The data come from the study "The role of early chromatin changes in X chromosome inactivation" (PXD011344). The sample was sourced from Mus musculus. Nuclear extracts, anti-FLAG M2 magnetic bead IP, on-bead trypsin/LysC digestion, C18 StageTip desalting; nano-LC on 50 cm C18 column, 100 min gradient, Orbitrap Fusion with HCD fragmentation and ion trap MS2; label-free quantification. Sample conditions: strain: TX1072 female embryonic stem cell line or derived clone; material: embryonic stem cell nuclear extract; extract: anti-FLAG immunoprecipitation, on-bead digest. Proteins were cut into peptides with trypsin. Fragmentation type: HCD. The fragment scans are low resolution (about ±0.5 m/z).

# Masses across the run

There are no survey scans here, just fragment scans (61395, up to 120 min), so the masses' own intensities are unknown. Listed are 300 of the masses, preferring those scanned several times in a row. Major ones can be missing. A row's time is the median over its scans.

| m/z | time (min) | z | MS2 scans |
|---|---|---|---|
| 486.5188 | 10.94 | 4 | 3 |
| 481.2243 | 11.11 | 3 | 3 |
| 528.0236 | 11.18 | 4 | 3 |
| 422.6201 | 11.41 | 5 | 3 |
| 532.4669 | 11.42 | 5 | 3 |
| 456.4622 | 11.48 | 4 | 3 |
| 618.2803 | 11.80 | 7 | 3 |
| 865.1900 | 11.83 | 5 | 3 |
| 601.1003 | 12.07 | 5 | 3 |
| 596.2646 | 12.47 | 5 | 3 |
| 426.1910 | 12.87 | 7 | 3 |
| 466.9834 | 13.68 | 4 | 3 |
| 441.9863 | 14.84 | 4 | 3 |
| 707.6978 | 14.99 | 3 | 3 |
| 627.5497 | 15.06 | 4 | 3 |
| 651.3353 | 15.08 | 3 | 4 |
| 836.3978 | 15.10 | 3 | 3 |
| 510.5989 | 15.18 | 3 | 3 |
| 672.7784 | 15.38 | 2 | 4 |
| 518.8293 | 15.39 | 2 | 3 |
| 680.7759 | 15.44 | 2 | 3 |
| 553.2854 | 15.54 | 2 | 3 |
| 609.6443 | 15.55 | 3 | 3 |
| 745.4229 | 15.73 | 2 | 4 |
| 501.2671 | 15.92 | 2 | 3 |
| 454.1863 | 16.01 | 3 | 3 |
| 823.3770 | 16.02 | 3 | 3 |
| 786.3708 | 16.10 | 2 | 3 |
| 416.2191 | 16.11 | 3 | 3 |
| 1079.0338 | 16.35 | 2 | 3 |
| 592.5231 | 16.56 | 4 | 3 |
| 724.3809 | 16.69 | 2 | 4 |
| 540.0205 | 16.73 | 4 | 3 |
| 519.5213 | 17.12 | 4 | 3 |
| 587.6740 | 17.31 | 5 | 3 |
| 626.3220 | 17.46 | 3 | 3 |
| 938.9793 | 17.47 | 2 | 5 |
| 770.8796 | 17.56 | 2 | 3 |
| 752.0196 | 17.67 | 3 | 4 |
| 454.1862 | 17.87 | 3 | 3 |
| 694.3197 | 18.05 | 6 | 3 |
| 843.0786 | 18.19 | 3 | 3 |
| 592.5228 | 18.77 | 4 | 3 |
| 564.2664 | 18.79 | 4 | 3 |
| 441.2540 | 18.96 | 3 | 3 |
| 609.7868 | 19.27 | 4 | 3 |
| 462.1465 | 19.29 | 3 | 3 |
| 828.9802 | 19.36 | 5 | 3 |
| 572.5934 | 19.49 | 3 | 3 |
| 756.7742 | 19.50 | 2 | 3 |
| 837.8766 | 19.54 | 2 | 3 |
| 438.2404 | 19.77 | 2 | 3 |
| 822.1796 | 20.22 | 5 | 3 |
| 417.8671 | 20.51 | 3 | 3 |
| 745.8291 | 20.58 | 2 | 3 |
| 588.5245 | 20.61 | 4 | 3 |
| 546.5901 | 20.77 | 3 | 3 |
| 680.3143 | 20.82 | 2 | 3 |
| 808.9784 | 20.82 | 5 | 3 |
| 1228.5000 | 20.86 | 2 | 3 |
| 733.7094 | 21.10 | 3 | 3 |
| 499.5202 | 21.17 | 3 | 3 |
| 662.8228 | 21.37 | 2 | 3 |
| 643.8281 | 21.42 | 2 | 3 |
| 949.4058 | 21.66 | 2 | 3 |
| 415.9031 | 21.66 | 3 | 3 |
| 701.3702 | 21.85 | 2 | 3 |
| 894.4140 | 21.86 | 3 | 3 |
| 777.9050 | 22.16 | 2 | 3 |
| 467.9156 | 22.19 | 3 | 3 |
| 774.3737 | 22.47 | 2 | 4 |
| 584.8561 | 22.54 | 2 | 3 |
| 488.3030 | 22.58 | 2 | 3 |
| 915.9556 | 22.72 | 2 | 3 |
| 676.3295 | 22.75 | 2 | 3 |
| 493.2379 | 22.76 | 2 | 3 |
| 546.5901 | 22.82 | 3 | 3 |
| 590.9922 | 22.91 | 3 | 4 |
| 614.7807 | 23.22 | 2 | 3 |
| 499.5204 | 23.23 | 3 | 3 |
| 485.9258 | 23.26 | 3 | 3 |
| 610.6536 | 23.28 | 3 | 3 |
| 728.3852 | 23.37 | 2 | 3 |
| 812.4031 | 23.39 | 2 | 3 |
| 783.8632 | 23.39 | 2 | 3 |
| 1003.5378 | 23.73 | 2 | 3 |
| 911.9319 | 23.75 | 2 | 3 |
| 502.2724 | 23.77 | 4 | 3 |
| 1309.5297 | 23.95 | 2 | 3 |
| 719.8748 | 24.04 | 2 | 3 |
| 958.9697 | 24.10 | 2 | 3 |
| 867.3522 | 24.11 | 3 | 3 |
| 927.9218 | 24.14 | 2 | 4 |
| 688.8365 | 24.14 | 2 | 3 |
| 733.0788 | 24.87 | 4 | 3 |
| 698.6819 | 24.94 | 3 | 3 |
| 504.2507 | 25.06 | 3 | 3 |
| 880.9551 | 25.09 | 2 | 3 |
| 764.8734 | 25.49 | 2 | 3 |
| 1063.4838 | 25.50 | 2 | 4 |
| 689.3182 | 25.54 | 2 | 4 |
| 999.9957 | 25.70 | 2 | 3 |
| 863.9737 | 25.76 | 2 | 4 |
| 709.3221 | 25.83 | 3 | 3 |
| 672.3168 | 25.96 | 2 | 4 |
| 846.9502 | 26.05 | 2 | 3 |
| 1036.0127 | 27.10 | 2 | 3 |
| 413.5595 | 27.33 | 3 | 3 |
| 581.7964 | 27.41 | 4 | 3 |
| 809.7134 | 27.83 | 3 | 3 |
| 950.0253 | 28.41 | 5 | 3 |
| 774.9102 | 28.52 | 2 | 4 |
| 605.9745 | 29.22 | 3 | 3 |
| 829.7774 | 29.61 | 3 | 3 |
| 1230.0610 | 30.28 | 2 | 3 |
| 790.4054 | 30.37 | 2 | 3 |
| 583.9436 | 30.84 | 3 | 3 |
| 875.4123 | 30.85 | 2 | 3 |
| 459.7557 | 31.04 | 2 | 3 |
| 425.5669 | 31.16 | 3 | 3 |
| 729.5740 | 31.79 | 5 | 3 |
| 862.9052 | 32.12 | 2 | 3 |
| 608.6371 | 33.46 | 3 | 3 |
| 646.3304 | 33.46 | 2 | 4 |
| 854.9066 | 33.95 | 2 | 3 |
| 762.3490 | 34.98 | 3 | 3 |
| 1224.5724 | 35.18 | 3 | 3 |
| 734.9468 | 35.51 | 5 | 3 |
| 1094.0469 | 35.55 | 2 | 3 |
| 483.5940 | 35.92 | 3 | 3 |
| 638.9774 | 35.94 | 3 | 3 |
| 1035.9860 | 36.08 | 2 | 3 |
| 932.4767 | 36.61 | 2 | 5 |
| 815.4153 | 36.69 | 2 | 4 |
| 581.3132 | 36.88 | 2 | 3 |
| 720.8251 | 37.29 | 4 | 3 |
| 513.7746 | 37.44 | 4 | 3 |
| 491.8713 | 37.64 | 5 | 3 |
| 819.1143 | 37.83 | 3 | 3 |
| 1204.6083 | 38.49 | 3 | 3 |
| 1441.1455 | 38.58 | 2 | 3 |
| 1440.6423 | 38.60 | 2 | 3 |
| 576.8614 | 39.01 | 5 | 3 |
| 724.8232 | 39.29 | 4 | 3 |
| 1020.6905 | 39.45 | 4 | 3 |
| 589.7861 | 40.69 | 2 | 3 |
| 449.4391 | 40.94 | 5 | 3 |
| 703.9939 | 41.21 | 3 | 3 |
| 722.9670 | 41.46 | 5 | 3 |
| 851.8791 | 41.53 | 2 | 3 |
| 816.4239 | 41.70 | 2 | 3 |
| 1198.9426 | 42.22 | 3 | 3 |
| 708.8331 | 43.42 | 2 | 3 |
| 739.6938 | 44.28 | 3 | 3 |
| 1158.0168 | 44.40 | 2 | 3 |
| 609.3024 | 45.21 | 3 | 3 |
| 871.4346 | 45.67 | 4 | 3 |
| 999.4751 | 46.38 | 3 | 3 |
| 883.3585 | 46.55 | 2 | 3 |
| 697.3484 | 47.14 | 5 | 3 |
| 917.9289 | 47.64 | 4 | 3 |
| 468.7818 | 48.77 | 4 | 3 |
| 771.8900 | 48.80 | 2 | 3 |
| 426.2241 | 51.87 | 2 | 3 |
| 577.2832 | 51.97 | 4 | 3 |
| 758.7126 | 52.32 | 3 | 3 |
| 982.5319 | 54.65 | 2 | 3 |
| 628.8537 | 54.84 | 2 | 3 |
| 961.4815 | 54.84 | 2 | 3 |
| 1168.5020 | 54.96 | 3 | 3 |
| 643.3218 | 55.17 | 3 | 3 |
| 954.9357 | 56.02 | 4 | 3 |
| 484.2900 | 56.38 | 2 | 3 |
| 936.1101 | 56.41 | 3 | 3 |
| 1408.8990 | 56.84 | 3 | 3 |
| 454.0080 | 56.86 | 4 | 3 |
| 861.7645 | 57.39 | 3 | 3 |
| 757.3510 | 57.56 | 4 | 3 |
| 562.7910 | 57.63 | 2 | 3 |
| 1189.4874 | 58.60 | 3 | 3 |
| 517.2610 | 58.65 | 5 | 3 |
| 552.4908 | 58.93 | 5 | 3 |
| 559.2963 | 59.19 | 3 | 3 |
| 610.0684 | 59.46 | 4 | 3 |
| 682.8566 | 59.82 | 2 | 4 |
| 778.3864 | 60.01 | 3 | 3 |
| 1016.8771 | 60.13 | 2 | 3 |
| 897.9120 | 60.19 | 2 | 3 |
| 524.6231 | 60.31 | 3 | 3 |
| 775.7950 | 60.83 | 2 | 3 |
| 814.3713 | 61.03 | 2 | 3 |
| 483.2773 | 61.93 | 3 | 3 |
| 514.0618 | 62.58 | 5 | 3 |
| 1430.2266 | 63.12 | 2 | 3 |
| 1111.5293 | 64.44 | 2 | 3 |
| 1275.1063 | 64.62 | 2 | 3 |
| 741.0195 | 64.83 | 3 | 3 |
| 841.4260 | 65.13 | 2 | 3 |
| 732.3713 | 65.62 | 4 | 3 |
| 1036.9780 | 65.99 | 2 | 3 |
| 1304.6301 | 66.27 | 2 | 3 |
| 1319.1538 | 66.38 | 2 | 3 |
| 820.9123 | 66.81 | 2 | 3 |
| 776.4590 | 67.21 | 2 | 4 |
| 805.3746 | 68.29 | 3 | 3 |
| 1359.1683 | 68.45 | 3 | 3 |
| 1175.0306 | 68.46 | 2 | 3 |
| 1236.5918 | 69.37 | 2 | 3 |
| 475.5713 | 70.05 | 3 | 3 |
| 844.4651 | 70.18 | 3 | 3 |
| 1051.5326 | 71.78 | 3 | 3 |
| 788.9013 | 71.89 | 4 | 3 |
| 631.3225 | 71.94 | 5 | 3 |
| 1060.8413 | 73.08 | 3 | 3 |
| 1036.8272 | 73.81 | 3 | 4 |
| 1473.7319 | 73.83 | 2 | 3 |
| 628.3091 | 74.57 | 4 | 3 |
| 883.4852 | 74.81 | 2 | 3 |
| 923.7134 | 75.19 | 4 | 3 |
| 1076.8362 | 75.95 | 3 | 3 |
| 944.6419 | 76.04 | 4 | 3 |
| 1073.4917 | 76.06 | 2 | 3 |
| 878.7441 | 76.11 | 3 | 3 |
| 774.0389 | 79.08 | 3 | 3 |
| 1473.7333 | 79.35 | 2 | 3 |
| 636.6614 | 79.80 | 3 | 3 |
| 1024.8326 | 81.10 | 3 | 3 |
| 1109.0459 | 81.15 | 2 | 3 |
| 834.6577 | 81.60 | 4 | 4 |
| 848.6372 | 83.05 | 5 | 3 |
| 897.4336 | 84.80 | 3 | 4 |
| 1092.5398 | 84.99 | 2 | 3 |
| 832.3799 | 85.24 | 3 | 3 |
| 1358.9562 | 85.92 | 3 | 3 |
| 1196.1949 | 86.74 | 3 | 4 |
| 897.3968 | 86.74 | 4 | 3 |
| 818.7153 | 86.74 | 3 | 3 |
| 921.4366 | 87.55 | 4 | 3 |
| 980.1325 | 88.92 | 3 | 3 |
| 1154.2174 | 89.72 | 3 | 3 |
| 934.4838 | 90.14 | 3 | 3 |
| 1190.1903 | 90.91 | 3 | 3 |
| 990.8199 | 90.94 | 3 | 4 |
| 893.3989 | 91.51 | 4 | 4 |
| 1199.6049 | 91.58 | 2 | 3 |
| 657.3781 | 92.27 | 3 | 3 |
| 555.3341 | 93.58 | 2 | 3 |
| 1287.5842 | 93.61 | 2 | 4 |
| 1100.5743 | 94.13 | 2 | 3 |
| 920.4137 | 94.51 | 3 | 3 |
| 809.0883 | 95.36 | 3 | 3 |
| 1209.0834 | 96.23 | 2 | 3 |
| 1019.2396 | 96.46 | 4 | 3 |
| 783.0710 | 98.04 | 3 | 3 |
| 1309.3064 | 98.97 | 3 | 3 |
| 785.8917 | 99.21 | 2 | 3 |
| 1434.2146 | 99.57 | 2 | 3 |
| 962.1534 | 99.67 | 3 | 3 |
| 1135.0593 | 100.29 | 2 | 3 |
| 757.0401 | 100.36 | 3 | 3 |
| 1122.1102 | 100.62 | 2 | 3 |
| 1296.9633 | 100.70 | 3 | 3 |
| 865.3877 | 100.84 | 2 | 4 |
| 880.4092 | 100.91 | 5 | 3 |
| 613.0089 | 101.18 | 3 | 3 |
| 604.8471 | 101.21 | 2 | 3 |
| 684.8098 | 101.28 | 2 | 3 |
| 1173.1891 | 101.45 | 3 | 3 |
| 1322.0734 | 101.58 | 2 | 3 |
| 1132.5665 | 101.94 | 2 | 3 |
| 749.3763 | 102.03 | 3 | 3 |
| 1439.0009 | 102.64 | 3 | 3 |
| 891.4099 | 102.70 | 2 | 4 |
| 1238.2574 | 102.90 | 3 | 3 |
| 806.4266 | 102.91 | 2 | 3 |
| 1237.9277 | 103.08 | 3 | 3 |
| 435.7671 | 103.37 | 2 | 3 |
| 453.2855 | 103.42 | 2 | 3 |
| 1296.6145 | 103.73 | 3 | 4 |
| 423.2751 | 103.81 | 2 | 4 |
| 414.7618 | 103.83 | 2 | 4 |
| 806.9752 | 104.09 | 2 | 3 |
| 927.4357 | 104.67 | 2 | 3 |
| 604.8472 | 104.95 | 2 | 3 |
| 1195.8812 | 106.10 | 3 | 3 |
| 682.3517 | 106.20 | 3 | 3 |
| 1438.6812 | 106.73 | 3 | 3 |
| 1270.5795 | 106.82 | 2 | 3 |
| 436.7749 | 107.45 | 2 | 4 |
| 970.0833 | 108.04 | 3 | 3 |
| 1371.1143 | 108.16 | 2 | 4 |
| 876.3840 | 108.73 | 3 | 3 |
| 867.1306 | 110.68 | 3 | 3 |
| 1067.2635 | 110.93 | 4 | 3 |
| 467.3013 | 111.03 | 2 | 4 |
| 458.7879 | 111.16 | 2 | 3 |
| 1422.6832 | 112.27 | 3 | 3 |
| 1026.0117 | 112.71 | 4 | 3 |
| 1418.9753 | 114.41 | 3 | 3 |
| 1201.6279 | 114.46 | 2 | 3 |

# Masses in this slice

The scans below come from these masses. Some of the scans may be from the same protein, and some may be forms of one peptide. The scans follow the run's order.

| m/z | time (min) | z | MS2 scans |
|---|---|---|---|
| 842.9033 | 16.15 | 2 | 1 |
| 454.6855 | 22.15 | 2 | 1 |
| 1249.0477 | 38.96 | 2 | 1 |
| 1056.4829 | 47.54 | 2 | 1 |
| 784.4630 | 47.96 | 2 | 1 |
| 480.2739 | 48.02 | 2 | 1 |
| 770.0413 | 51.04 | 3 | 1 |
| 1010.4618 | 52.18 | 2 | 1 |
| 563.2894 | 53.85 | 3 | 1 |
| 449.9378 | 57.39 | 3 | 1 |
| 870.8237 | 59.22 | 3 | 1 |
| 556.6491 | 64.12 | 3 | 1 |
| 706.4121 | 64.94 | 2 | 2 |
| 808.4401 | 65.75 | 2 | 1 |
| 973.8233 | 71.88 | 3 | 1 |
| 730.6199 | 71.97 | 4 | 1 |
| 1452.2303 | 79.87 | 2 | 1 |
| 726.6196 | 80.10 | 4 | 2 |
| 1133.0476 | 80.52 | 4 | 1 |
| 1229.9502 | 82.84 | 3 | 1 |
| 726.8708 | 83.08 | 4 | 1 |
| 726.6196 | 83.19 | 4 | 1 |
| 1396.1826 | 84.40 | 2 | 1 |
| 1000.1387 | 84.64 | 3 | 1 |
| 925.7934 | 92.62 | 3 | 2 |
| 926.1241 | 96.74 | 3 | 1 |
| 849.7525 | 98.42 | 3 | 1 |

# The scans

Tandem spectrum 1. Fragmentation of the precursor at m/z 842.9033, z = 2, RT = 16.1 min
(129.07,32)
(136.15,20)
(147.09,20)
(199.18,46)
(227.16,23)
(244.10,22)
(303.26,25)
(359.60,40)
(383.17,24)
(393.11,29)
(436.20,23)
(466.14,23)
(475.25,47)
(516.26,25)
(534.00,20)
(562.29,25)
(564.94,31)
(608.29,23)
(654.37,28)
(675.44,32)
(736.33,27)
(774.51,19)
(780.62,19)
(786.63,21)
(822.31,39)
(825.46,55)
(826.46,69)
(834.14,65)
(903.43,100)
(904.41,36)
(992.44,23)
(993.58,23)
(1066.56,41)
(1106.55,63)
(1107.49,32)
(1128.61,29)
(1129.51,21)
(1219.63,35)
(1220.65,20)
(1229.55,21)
What each peak is: 129.07 [y1-H2O], 136.15 [imm. Y], 147.09 [y1 or a2], 303.26 [b3], 436.20 [y4], 466.14 [b4], 562.29 [b5-NH3], 608.29 [y6], 736.33 [y7], 834.14 [precursor-H2O++], 992.44 [y9], 1106.55 [y10], 1107.49 [y10 isotope], 1219.63 [y11], 1220.65 [y11 isotope]
Sequence: SSQYLNQQQTASVCK
Chance of being right: 0.99
Could also be: n/a

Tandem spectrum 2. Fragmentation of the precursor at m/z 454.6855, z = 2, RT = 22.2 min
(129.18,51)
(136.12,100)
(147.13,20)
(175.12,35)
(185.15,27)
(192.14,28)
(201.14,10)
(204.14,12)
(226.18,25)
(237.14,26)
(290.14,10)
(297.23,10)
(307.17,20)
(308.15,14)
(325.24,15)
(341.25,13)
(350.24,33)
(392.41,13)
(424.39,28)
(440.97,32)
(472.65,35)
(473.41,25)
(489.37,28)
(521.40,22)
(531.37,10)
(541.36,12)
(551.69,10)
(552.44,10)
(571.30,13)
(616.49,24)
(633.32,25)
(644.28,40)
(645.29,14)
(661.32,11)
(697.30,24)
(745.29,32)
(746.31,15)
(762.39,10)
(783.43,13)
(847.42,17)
What each peak is: 129.18 [y1-H2O], 147.13 [y1], 204.14 [y2], 237.14 [a2], 290.14 [y3-NH3], 307.17 [y3], 350.24 [b3-H2O], 541.36 [y5], 644.28 [y6], 645.29 [y6 isotope], 745.29 [y7], 746.31 [y7 isotope], 762.39 [b7]
Sequence: YTCSFCGK
Chance of being right: 0.99
Could also be: n/a

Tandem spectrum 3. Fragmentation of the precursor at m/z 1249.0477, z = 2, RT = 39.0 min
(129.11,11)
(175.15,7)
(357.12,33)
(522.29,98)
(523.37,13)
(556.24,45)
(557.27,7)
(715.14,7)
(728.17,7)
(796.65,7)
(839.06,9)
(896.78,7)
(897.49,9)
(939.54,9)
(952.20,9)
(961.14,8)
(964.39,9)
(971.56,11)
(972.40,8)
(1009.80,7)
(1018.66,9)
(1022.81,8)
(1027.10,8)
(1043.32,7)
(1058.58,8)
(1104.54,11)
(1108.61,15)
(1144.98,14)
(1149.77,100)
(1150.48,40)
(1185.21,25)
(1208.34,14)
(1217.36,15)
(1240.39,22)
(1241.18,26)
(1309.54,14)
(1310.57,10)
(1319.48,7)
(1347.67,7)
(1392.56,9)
What each peak is: 175.15 [y1], 522.29 [y4], 523.37 [y4 isotope], 556.24 [b6], 557.27 [b6 isotope], 939.54 [y9], 971.56 [y19++], 1018.66 [b10], 1149.77 [y23++], 1150.48 [y11], 1185.21 [y24++], 1347.67 [b14], 1392.56 [y14]
Sequence: KAPGSDPFMSSGQGPNGGMGDPYSR
Chance of being right: 0.90
Could also be: n/a

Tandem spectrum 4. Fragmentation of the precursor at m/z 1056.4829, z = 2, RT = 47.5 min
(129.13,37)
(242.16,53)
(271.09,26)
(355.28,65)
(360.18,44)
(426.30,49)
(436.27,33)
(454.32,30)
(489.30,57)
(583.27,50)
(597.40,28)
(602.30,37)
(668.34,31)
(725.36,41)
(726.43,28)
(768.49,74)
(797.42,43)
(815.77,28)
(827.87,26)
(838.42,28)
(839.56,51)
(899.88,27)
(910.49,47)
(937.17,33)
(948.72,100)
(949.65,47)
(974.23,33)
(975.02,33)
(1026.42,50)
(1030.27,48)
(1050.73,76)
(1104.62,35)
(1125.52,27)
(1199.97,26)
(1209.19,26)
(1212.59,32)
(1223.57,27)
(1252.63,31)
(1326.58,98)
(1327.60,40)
What each peak is: 271.09 [b3], 436.27 [y4], 583.27 [y5], 797.42 [y7], 1026.42 [y9], 1125.52 [y10], 1212.59 [y11], 1326.58 [y13], 1327.60 [y13 isotope]
Sequence: NGVGNSSGLGGSVNDDVFSSSR
Chance of being right: 0.90
Could also be: n/a

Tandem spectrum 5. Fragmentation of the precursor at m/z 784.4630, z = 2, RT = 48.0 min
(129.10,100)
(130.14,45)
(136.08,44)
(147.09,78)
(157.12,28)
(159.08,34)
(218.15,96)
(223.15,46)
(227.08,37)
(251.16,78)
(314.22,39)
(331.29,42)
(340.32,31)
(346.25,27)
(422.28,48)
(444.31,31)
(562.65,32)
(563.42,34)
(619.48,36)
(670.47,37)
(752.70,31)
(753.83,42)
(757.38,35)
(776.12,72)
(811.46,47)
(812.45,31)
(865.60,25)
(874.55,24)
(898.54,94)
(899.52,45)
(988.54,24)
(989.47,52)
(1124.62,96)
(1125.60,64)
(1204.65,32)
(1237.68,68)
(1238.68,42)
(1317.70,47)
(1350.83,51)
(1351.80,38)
What each peak is: 129.10 [a1], 147.09 [y1], 157.12 [y3-H2O++], 218.15 [y2], 331.29 [y3], 444.31 [y4], 619.48 [b12++], 670.47 [y6], 757.38 [y7], 811.46 [b8], 812.45 [b8 isotope], 898.54 [b9], 899.52 [b9 isotope], 1124.62 [b11], 1125.60 [b11 isotope], 1237.68 [b12], 1238.68 [b12 isotope], 1350.83 [b13], 1351.80 [b13 isotope]
Sequence: RNVLSGAISPELIAK
Chance of being right: 0.90
Could also be: n/a

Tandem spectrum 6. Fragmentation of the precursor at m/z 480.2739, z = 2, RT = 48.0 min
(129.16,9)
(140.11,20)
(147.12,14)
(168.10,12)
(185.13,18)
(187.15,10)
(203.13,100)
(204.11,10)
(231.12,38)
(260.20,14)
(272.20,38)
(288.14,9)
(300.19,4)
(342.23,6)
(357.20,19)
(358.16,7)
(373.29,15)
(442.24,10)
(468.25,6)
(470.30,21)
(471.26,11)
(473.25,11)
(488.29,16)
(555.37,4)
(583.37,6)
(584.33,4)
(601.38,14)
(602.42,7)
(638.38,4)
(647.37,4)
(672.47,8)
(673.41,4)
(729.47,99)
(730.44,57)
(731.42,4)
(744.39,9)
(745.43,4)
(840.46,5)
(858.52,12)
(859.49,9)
What each peak is: 129.16 [y1-H2O], 147.12 [y1], 203.13 [a2], 231.12 [b2], 260.20 [y2], 288.14 [b3], 373.29 [y3], 470.30 [y4-H2O], 488.29 [y4], 583.37 [y5-H2O], 601.38 [y5], 602.42 [y5 isotope], 672.47 [y6], 673.41 [y6 isotope], 729.47 [y7], 730.44 [y7 isotope], 840.46 [y8-H2O], 858.52 [y8]
Sequence: TEGALDLLK
Chance of being right: 0.99
Could also be: n/a

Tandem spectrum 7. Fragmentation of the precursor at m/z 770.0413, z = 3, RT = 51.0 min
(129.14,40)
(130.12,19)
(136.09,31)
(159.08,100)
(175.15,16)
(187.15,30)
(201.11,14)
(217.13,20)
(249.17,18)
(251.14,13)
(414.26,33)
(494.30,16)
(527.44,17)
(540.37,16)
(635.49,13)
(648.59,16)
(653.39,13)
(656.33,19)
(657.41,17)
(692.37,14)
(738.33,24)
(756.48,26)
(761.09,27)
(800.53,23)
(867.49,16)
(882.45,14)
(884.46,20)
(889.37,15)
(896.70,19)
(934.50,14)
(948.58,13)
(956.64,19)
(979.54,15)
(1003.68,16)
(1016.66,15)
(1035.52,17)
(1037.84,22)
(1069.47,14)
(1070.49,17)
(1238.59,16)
What each peak is: 129.14 [y1-H2O], 136.09 [imm. Y], 159.08 [imm. W], 249.17 [a2], 540.37 [y5], 635.49 [y6-H2O], 653.39 [y6], 756.48 [y7], 800.53 [b7], 867.49 [y8-NH3], 884.46 [y8], 948.58 [b18++], 1003.68 [b19-H2O++], 1069.47 [b10], 1070.49 [y9], 1238.59 [y11]
Sequence: YLSDLHAPGDPAWQCIGAQHK at M+1
Chance of being right: 0.90
Could also be: n/a

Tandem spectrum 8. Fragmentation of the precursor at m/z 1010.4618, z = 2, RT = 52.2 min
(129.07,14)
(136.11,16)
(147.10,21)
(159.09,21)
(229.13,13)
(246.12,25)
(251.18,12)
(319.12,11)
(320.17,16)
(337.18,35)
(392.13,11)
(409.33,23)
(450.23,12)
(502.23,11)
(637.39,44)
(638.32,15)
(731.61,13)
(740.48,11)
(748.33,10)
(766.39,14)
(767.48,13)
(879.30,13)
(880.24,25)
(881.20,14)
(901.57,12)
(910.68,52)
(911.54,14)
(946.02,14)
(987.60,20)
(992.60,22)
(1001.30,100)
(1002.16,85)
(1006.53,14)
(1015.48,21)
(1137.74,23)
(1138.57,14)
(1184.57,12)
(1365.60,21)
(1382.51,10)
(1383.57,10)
What each peak is: 136.11 [imm. Y], 246.12 [b3], 392.13 [y3-NH3 or b4-NH3], 409.33 [y3 or b4], 637.39 [y5], 638.32 [y5 isotope], 740.48 [y6], 748.33 [b7-H2O], 766.39 [b7], 910.68 [y8], 911.54 [y8 isotope], 1001.30 [precursor-H2O++], 1365.60 [b13-NH3], 1382.51 [b13], 1383.57 [b13 isotope]
Sequence: GSTYSNRDIDGLCLDFSR at M+1
Chance of being right: 0.70
Could also be: n/a

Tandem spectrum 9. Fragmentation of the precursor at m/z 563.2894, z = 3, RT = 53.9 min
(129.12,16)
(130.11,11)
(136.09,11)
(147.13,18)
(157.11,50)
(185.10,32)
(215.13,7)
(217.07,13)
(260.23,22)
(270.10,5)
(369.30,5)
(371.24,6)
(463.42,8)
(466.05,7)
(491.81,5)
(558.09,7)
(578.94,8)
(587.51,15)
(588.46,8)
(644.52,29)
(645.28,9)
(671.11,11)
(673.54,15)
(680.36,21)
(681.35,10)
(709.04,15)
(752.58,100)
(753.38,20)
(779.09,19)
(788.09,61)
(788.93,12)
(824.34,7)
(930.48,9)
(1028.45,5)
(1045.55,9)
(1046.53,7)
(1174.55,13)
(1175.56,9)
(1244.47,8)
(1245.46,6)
What each peak is: 129.12 [y1-H2O], 136.09 [imm. Y], 147.13 [y1], 157.11 [a2], 185.10 [b2], 260.23 [y2], 466.05 [y7++], 578.94 [y9-H2O++], 644.52 [y10++], 680.36 [y5], 681.35 [y5 isotope], 709.04 [y11++], 752.58 [y12++], 779.09 [y13-H2O++], 788.09 [y13++], 930.48 [y7], 1028.45 [y8-NH3], 1045.55 [y8], 1046.53 [y8 isotope], 1174.55 [y9], 1175.56 [y9 isotope]
Sequence: LASEIEDHIYQELK
Chance of being right: 0.99
Could also be: n/a

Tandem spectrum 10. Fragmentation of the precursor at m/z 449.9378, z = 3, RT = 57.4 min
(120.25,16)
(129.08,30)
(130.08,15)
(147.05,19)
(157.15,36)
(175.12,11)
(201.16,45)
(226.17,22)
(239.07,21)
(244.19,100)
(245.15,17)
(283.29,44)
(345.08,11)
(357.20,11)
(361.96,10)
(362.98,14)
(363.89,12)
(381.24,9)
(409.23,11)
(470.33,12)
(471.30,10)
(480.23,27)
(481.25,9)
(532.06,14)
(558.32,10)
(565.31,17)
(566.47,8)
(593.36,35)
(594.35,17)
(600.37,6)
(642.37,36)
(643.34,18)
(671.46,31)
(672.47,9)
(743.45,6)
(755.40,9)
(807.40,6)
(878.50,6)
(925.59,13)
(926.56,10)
What each peak is: 129.08 [y1-H2O], 147.05 [y1], 157.15 [a2], 226.17 [y2-H2O], 244.19 [y2], 357.20 [y3], 470.33 [y4], 480.23 [b5], 481.25 [b5 isotope], 532.06 [y10++], 593.36 [b6], 594.35 [b6 isotope], 642.37 [y6], 643.34 [y6 isotope], 755.40 [y7], 878.50 [b9], 925.59 [y9], 926.56 [y9 isotope]
Sequence: ALTHGIIGDLLPK
Chance of being right: 0.99
Could also be: n/a

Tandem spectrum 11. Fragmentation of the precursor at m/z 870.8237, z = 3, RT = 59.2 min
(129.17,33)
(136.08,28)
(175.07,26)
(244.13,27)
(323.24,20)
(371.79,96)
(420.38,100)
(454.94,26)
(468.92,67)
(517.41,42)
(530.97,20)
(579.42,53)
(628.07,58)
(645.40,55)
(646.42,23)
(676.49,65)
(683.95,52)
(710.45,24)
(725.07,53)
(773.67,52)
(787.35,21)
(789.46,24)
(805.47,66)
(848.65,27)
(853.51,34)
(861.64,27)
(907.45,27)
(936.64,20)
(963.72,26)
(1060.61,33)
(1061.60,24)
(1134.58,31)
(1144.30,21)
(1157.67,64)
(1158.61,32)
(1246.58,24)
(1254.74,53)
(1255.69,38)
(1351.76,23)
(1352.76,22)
What each peak is: 175.07 [y1], 530.97 [y9++], 579.42 [y10++], 628.07 [y11++], 676.49 [y12++], 725.07 [y13++], 773.67 [y14++], 853.51 [b8-H2O], 963.72 [y8], 1060.61 [y9], 1061.60 [y9 isotope], 1144.30 [y21++], 1157.67 [y10], 1158.61 [y10 isotope], 1254.74 [y11], 1255.69 [y11 isotope], 1351.76 [y12], 1352.76 [y12 isotope]
Sequence: LIPPPQPQPPPPPPPPPPQQQPIR
Chance of being right: 0.90
Could also be: n/a

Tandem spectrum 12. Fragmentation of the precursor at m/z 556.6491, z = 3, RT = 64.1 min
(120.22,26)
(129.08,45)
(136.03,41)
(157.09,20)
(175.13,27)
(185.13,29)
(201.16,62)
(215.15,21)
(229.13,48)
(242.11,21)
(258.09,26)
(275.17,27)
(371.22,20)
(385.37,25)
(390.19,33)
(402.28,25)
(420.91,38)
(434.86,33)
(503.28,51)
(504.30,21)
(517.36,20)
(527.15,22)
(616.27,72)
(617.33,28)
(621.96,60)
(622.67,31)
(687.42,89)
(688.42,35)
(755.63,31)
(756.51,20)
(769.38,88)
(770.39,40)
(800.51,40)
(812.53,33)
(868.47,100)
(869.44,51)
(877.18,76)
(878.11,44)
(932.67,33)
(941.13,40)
What each peak is: 129.08 [y1-H2O], 201.16 [b2], 258.09 [y2-NH3], 275.17 [y2], 385.37 [b7++], 390.19 [y3], 434.86 [b8++], 503.28 [y4], 504.30 [y4 isotope], 527.15 [b10++], 616.27 [y5], 617.33 [y5 isotope], 687.42 [y6], 688.42 [y6 isotope], 769.38 [b7], 770.39 [b7 isotope], 800.51 [y7], 868.47 [b8], 869.44 [b8 isotope]
Sequence: LSRGPEEVLALIDQK
Chance of being right: 0.99
Could also be: n/a

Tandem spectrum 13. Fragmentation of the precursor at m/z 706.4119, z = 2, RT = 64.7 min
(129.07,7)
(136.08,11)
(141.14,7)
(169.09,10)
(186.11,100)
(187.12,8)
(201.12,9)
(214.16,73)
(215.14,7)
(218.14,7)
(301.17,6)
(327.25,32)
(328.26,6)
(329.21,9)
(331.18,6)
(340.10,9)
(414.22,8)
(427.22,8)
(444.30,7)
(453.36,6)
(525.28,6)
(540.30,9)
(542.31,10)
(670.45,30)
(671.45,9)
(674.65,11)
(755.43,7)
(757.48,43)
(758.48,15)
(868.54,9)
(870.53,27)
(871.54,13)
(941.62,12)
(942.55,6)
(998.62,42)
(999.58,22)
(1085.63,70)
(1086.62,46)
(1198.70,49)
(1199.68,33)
Relative to scan 5, the neutral mass is about 156.10 Da lighter. Recurring here: scan 5's y2, y3, y4, y6 and y7.
What each peak is: 129.07 [y1-H2O], 186.11 [a2], 201.12 [y2-NH3], 214.16 [b2], 218.14 [y2], 327.25 [b3], 331.18 [y3], 414.22 [b4], 444.30 [y4], 453.36 [b5-H2O], 525.28 [b6-NH3], 542.31 [b6], 670.45 [y6], 671.45 [y6 isotope], 757.48 [y7], 758.48 [y7 isotope], 870.53 [y8], 871.54 [y8 isotope], 941.62 [y9], 942.55 [y9 isotope], 998.62 [y10], 999.58 [y10 isotope], 1085.63 [y11], 1086.62 [y11 isotope], 1198.70 [y12], 1199.68 [y12 isotope]
Sequence: NVLSGAISPELIAK
Chance of being right: 0.99
Could also be: n/a

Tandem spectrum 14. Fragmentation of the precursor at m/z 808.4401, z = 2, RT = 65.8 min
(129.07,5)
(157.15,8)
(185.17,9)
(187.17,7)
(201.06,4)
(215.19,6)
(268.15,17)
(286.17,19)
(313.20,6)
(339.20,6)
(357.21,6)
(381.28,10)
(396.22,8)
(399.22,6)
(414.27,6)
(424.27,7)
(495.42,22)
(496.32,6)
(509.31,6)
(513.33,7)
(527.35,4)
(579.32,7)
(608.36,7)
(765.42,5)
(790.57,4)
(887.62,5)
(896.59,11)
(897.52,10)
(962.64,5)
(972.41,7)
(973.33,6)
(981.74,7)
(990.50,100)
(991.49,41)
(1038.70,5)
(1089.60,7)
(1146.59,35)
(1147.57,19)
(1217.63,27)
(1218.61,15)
What each peak is: 129.07 [y1-H2O], 157.15 [a2], 185.17 [b2], 268.15 [b3-H2O], 286.17 [b3], 381.28 [b4-H2O], 399.22 [b4], 509.31 [b6-H2O], 527.35 [b6], 579.32 [y5], 608.36 [b7-H2O], 765.42 [y7], 972.41 [y9-H2O], 990.50 [y9], 991.49 [y9 isotope], 1089.60 [y10], 1146.59 [y11], 1147.57 [y11 isotope], 1217.63 [y12], 1218.61 [y12 isotope]
Sequence: AITIAGVPQSVTECVK
Chance of being right: 0.99
Could also be: n/a

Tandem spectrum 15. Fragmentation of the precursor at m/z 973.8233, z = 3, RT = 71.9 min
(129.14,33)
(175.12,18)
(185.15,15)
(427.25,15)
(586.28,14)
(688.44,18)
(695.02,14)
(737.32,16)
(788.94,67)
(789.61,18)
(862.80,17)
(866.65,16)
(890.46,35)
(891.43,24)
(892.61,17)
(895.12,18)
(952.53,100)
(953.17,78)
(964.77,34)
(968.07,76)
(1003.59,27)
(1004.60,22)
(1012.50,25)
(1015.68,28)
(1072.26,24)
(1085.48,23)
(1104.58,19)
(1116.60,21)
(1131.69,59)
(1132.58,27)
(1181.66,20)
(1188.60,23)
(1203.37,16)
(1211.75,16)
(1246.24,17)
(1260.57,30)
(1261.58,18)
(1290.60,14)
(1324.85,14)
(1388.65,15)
What each peak is: 175.12 [y1], 688.44 [y6], 695.02 [y12++], 890.46 [y8], 891.43 [y8 isotope], 895.12 [b15++], 968.07 [precursor-H2O+++], 1003.59 [y9], 1015.68 [b17++], 1116.60 [b19++], 1131.69 [y10], 1132.58 [y10 isotope], 1260.57 [y11], 1261.58 [y11 isotope], 1290.60 [b11], 1388.65 [y12]
Sequence: KGISLNM[+15.9949]EQWSQLKEQISDIDDAVR
Chance of being right: 0.90
Could also be: n/a

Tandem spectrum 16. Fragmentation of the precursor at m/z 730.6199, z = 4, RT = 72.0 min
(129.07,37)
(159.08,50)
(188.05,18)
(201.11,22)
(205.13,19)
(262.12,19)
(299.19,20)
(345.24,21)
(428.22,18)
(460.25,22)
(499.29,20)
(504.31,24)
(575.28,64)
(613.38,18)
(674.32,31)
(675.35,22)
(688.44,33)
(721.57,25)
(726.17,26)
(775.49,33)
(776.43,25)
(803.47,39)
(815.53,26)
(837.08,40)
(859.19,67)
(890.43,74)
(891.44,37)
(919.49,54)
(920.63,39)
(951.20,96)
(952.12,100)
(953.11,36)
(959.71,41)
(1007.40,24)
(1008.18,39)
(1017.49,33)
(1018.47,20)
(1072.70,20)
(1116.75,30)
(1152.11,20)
Same neutral mass as scan 15, in a different charge state and at about the same time. Shared peaks include that scan's b19++, y6 and y8.
What each peak is: 159.08 [imm. W], 299.19 [b3], 345.24 [y3], 460.25 [y4], 499.29 [b5], 575.28 [y5], 613.38 [b6], 688.44 [y6], 726.17 [precursor-H2O++++], 803.47 [y7], 815.53 [y14++], 859.19 [y15++], 890.43 [y8], 891.44 [y8 isotope], 952.12 [y16++], 1017.49 [b9], 1018.47 [b9 isotope], 1116.75 [b19++]
Sequence: KGISLNM[+15.9949]EQWSQLKEQISDIDDAVR
Chance of being right: 0.99
Could also be: n/a

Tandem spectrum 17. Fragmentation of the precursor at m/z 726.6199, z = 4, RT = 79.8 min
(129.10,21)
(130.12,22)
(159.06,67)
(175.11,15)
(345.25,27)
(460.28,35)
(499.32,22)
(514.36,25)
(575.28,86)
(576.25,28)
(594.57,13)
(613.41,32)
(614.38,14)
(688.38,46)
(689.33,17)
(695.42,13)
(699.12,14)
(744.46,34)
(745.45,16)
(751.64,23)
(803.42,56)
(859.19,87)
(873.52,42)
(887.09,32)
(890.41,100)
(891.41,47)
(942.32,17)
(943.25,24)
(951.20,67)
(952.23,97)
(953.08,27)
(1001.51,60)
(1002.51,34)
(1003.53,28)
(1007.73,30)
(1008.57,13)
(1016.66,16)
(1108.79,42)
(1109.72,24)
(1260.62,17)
Compared with scan 15, the neutral mass is about 16.00 Da lighter. Recurring here: scan 15's y1, y6, y8, y9 and y11. Shifted by that mass, divided by the ion's charge: scan 15's b15++ to 887.09, b17++ to 1007.73, b19++ to 1108.79.
What each peak is: 159.06 [imm. W], 175.11 [y1], 345.25 [y3], 460.28 [y4], 499.32 [b5], 575.28 [y5], 576.25 [y5 isotope], 594.57 [b10++], 613.41 [b6], 614.38 [b6 isotope], 688.38 [y6], 689.33 [y6 isotope], 744.46 [b7], 745.45 [b7 isotope], 751.64 [y13++], 803.42 [y7], 859.19 [y15++], 873.52 [b8], 887.09 [b15++], 890.41 [y8], 891.41 [y8 isotope], 943.25 [y16-H2O++], 951.20 [b16++], 952.23 [y16++], 1001.51 [b9], 1002.51 [b9 isotope], 1003.53 [y9], 1007.73 [b17++], 1108.79 [b19++], 1260.62 [y11]
Sequence: KGISLNMEQWSQLKEQISDIDDAVR
Chance of being right: 0.99
Could also be: n/a

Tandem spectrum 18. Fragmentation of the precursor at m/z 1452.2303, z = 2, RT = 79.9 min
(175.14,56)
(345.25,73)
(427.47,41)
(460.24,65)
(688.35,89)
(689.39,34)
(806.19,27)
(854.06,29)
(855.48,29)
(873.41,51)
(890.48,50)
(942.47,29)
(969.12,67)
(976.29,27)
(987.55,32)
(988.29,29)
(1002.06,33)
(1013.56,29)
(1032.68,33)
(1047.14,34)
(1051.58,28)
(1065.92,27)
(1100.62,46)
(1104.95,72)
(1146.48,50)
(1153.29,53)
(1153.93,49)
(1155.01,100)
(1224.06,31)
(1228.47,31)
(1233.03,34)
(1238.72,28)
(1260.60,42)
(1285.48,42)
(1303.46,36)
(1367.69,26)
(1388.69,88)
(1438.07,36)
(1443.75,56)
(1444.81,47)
The same neutral mass as scan 17, at another charge and at about the same time. Recurring here: that scan's b8, y1, y3, y4, y6, y8 and y11.
What each peak is: 175.14 [y1], 345.25 [y3], 460.24 [y4], 688.35 [y6], 689.39 [y6 isotope], 855.48 [b8-H2O], 873.41 [b8], 890.48 [y8], 1260.60 [y11], 1303.46 [y22++], 1388.69 [y12]
Sequence: KGISLNMEQWSQLKEQISDIDDAVR
Chance of being right: 0.90
Could also be: n/a

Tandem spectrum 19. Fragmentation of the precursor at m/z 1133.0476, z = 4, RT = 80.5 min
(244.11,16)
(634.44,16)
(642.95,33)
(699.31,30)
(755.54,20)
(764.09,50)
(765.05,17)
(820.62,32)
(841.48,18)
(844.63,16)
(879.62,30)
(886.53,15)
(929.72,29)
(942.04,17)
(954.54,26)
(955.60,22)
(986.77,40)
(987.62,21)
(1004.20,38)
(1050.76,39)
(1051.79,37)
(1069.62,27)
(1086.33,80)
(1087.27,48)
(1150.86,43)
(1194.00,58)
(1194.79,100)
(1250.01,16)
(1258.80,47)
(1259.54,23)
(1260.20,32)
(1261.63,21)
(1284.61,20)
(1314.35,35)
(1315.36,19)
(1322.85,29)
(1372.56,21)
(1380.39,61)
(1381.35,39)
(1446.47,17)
What each peak is: 642.95 [b11++], 699.31 [b12++], 764.09 [b13++], 820.62 [b14++], 841.48 [b7], 879.62 [y15++ or y7-H2O], 954.54 [b8], 986.77 [y17++], 1050.76 [y18++], 1069.62 [b9], 1086.33 [y19++], 1150.86 [y20++], 1194.00 [y21++], 1250.01 [y22-H2O++ or y22-NH3++], 1258.80 [y22++], 1284.61 [b11], 1322.85 [y23++], 1380.39 [y24++]
Sequence: LRAENQELDQSLELMDQESEAQDVAMTQTLQSLKDTQHR
Chance of being right: 0.90
Could also be: n/a

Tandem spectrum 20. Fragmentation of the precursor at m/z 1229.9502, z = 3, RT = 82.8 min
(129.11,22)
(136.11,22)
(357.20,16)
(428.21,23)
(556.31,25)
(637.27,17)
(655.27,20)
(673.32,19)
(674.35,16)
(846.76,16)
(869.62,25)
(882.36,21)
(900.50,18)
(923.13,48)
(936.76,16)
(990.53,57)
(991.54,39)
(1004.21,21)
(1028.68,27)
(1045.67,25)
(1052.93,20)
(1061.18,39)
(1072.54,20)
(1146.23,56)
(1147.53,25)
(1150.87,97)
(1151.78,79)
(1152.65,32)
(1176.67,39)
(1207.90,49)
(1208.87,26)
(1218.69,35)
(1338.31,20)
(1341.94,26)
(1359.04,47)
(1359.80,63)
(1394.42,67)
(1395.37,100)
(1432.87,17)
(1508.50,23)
What each peak is: 129.11 [y1-H2O], 357.20 [b4-H2O], 428.21 [b5-H2O], 556.31 [b6-H2O], 655.27 [b7-H2O], 673.32 [b7], 882.36 [b9-H2O], 900.50 [b9], 1028.68 [b11], 1045.67 [y20++], 1147.53 [y11], 1150.87 [y22++], 1207.90 [y23++], 1218.69 [y12], 1359.04 [y26++], 1394.42 [y27++], 1432.87 [y14], 1508.50 [y29++]
Sequence: ESTGAQVQVAGDMLPNSTERAITIAGVPQ[+0.9840]SVTECVK
Chance of being right: 0.70
Could also be: n/a

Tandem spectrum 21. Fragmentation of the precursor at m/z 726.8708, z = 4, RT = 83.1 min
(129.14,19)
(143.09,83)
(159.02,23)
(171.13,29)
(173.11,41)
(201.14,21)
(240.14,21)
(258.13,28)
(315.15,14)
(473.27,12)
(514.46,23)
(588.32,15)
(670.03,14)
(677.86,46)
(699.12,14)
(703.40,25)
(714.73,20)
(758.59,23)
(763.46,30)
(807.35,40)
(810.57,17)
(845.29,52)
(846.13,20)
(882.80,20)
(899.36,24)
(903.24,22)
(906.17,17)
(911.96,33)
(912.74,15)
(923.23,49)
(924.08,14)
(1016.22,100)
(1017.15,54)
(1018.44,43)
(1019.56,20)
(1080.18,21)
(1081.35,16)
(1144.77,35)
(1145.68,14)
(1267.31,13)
What each peak is: 129.14 [y1-H2O], 143.09 [a2], 159.02 [imm. W], 171.13 [b2], 240.14 [b3-H2O], 258.13 [b3], 473.27 [y4], 588.32 [y5], 677.86 [y17+++], 703.40 [y6], 758.59 [b13++], 763.46 [y19+++], 807.35 [y20+++], 845.29 [y21+++], 882.80 [y22+++], 911.96 [y23+++], 923.23 [y16++], 1016.22 [y17++], 1018.44 [y9], 1019.56 [y9 isotope], 1080.18 [y18++], 1144.77 [y19++], 1267.31 [y21++]
Sequence: GISLNMEQWSQLKEQISDIDDAVRK at M+1
Chance of being right: 0.98
Could also be: n/a

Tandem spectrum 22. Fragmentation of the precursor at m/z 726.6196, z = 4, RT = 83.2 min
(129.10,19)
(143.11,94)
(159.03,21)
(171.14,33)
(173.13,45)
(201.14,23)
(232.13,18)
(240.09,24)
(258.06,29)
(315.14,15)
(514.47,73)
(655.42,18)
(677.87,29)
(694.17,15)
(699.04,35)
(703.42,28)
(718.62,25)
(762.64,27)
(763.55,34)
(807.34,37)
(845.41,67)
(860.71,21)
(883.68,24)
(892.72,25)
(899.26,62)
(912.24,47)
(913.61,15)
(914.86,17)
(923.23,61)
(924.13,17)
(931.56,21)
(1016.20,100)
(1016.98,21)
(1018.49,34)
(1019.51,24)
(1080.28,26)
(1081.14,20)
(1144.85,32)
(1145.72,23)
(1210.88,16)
What each peak is: 129.10 [y1-H2O], 143.11 [a2], 159.03 [imm. W], 171.14 [b2], 240.09 [b3-H2O], 258.06 [b3], 677.87 [y17+++], 703.42 [y6], 763.55 [y19+++], 807.34 [y20+++], 845.41 [y21+++], 912.24 [y23+++], 923.23 [y16++], 931.56 [y8], 1016.20 [y17++], 1018.49 [y9], 1019.51 [y9 isotope], 1080.28 [y18++], 1144.85 [y19++]
Sequence: GISLNMEQWSQLKEQISDIDDAVRK
Chance of being right: 0.90
Could also be: n/a

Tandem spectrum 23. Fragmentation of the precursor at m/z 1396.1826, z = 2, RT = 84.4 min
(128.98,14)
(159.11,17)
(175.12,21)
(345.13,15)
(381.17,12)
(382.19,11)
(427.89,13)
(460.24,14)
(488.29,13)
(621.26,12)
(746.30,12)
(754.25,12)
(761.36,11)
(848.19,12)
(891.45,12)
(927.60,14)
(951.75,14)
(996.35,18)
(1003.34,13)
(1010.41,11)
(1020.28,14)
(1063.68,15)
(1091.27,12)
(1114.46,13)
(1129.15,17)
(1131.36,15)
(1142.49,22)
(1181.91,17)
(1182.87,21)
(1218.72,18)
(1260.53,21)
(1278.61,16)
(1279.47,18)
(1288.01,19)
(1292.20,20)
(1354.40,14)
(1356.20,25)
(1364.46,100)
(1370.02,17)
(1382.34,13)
Against scan 15, the neutral mass is about 128.10 Da lighter. Shared peaks include scan 15's y1, y9, y10 and y11.
What each peak is: 159.11 [imm. W], 175.12 [y1], 345.13 [y3], 460.24 [y4], 761.36 [b7], 1003.34 [y9], 1114.46 [y10-NH3], 1131.36 [y10], 1260.53 [y11]
Sequence: GISLNM[+15.9949]EQWSQLKEQISDIDDAVR
Chance of being right: 0.90
Could also be: n/a

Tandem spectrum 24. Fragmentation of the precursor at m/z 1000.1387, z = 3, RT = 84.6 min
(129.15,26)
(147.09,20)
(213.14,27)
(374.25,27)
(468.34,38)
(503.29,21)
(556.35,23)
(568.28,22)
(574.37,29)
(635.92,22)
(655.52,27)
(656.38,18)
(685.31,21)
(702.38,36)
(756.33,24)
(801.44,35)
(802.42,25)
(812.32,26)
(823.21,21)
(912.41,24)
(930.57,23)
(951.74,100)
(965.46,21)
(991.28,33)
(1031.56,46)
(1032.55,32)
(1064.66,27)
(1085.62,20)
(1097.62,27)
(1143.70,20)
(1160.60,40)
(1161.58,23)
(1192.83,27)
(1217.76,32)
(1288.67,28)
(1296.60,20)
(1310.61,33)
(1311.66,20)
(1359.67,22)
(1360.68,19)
What each peak is: 129.15 [y1-H2O], 147.09 [y1], 374.25 [y3], 503.29 [y4], 556.35 [y5-H2O], 574.37 [y5], 685.31 [y6-NH3], 702.38 [y6], 756.33 [b7], 801.44 [y7], 912.41 [a9 or y8-H2O], 930.57 [y8], 1031.56 [y9], 1032.55 [y9 isotope], 1160.60 [y10], 1161.58 [y10 isotope], 1288.67 [y11], 1310.61 [b12], 1311.66 [b12 isotope], 1359.67 [y12], 1360.68 [y12 isotope]
Sequence: STPDPEESPQELTDLAQETEVQAENIK
Chance of being right: 0.99
Could also be: n/a

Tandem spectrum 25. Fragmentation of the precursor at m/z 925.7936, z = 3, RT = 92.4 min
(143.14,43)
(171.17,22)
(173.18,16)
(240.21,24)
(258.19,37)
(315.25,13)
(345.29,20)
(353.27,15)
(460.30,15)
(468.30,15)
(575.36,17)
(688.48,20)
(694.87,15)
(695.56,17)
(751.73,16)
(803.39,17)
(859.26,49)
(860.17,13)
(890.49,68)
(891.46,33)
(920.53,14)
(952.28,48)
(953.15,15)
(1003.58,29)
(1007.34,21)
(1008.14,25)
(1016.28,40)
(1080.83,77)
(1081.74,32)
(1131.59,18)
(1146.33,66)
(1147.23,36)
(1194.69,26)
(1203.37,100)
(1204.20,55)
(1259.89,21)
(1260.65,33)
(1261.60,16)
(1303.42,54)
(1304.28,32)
Against scan 23, the neutral mass is about 15.99 Da lighter. Recurring here: scan 23's y3, y4, y9, y10 and y11.
What each peak is: 143.14 [a2], 171.17 [b2], 173.18 [y3++], 240.21 [b3-H2O], 258.19 [b3], 345.29 [y3], 353.27 [b4-H2O], 460.30 [y4], 468.30 [b5-NH3], 575.36 [y5], 688.48 [y6], 751.73 [y13++], 803.39 [y7], 859.26 [y15++], 890.49 [y8], 891.46 [y8 isotope], 952.28 [y16++], 1003.58 [y9], 1016.28 [y17++], 1080.83 [y18++], 1131.59 [y10], 1146.33 [y19++], 1203.37 [y20++], 1259.89 [y21++], 1260.65 [y11], 1261.60 [y11 isotope], 1303.42 [y22++]
Sequence: GISLNMEQWSQLKEQISDIDDAVR
Chance of being right: 0.99
Could also be: n/a

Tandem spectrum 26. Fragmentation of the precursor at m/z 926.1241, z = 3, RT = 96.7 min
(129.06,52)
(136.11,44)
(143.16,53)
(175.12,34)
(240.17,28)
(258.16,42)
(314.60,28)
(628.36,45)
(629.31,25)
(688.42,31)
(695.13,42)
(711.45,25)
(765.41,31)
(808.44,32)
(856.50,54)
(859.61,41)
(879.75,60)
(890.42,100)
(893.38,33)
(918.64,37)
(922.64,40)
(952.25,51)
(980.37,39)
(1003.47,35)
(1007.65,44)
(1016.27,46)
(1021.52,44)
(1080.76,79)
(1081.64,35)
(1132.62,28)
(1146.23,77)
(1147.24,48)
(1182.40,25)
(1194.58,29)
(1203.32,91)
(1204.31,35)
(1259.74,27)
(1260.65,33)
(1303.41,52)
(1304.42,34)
What each peak is: 143.16 [a2], 175.12 [y1], 240.17 [b3-H2O], 258.16 [b3], 688.42 [y6], 695.13 [y12++], 890.42 [y8], 952.25 [y16++], 1003.47 [y9], 1016.27 [y17++], 1080.76 [y18++], 1146.23 [y19++], 1203.32 [y20++], 1259.74 [y21++], 1260.65 [y11], 1303.41 [y22++]
Sequence: GISLNMEQWSQLKEQISDIDDAVR at M+1
Chance of being right: 0.50
Could also be: GISLNMEQWSQ[+0.9840]LKEQISDIDDAVR (0.15); GISLNMEQWSQLKEQ[+0.9840]ISDIDDAVR (0.15); GISLN[+0.9840]MEQWSQLKEQISDIDDAVR (0.05)

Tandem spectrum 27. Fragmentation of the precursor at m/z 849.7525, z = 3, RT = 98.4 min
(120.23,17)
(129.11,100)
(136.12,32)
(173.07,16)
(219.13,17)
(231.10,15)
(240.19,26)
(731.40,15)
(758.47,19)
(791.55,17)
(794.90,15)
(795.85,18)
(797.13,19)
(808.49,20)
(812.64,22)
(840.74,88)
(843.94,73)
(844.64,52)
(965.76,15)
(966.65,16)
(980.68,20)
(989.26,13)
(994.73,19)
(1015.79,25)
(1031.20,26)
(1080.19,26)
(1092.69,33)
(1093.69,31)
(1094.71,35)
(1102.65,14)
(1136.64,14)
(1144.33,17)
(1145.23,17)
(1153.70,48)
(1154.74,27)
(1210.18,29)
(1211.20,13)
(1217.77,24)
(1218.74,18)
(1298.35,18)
What each peak is: no assignments
Sequence: unassigned

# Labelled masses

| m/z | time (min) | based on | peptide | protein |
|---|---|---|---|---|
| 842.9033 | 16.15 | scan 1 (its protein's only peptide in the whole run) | SSQYLNQQQTASVCK | Parg (rests on one peptide) |
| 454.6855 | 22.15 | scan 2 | YTCSFCGK | Rpl37a |
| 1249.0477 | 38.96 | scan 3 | KAPGSDPFMSSGQGPNGGMGDPYSR | Arid1a |
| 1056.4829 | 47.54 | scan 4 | NGVGNSSGLGGSVNDDVFSSSR | Dsp |
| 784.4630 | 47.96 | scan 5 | RNVLSGAISPELIAK | Tcea3 |
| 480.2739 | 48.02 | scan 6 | TEGALDLLK | Tcea3 |
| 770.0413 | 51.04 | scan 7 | YLSDLHAPGDPAWQCIGAQHK at M+1 | Exoc2 |
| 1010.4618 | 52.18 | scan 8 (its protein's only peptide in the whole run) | GSTYSNRDIDGLCLDFSR at M+1 (uncertain) | Helz2, if the peptide is right (rests on one peptide) |
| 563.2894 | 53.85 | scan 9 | LASEIEDHIYQELK | Tcea3 |
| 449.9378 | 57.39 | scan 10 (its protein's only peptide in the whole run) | ALTHGIIGDLLPK | Trim37 (rests on one peptide) |
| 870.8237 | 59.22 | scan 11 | LIPPPQPQPPPPPPPPPPQQQPIR | Rbm33 |
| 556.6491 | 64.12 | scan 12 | LSRGPEEVLALIDQK | Haus5 |
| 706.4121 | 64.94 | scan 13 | NVLSGAISPELIAK | Tcea3 |
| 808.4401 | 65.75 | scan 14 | AITIAGVPQSVTECVK | Pcbp1 |
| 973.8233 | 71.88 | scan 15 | KGISLNM[+15.9949]EQWSQLKEQISDIDDAVR | Sub1 |
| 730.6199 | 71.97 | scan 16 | KGISLNM[+15.9949]EQWSQLKEQISDIDDAVR | Sub1 |
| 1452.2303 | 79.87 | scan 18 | KGISLNMEQWSQLKEQISDIDDAVR | Sub1 |
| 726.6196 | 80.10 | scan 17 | KGISLNMEQWSQLKEQISDIDDAVR | Sub1 |
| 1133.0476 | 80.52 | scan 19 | LRAENQELDQSLELMDQESEAQDVAMTQTLQSLKDTQHR | Haus5 |
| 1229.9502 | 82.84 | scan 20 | ESTGAQVQVAGDMLPNSTERAITIAGVPQ[+0.9840]SVTECVK (uncertain) | Pcbp1, if the peptide is right |
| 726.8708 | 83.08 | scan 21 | GISLNMEQWSQLKEQISDIDDAVRK at M+1 | Sub1 |
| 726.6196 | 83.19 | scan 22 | GISLNMEQWSQLKEQISDIDDAVRK | Sub1 |
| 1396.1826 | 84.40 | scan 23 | GISLNM[+15.9949]EQWSQLKEQISDIDDAVR | Sub1 |
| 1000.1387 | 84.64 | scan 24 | STPDPEESPQELTDLAQETEVQAENIK | Utrn |
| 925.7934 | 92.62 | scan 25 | GISLNMEQWSQLKEQISDIDDAVR | Sub1 |
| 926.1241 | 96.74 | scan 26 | GISLNMEQWSQLKEQISDIDDAVR at M+1 (modification uncertain) | Sub1 |
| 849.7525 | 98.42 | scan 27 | unknown | - |

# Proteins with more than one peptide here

- Scans 5, 6, 9 and 13: 4 peptides of Transcription elongation factor A protein 3 (Tcea3, P23881). These scans cover residues 23-31, 214-227 and 254-268 of its 347 residues.
- Scans 12 and 19: 2 peptides of HAUS augmin-like complex subunit 5 (Haus5, Q9D786). These scans cover residues 87-125 and 414-428 of its 619 residues.
- Scans 15, 16, 17, 18, 21, 22, 23, 25 and 26: 3 peptides of Activated RNA polymerase II transcriptional coactivator p15 (Sub1, P11031). These scans cover residues 101-126 of its 127 residues.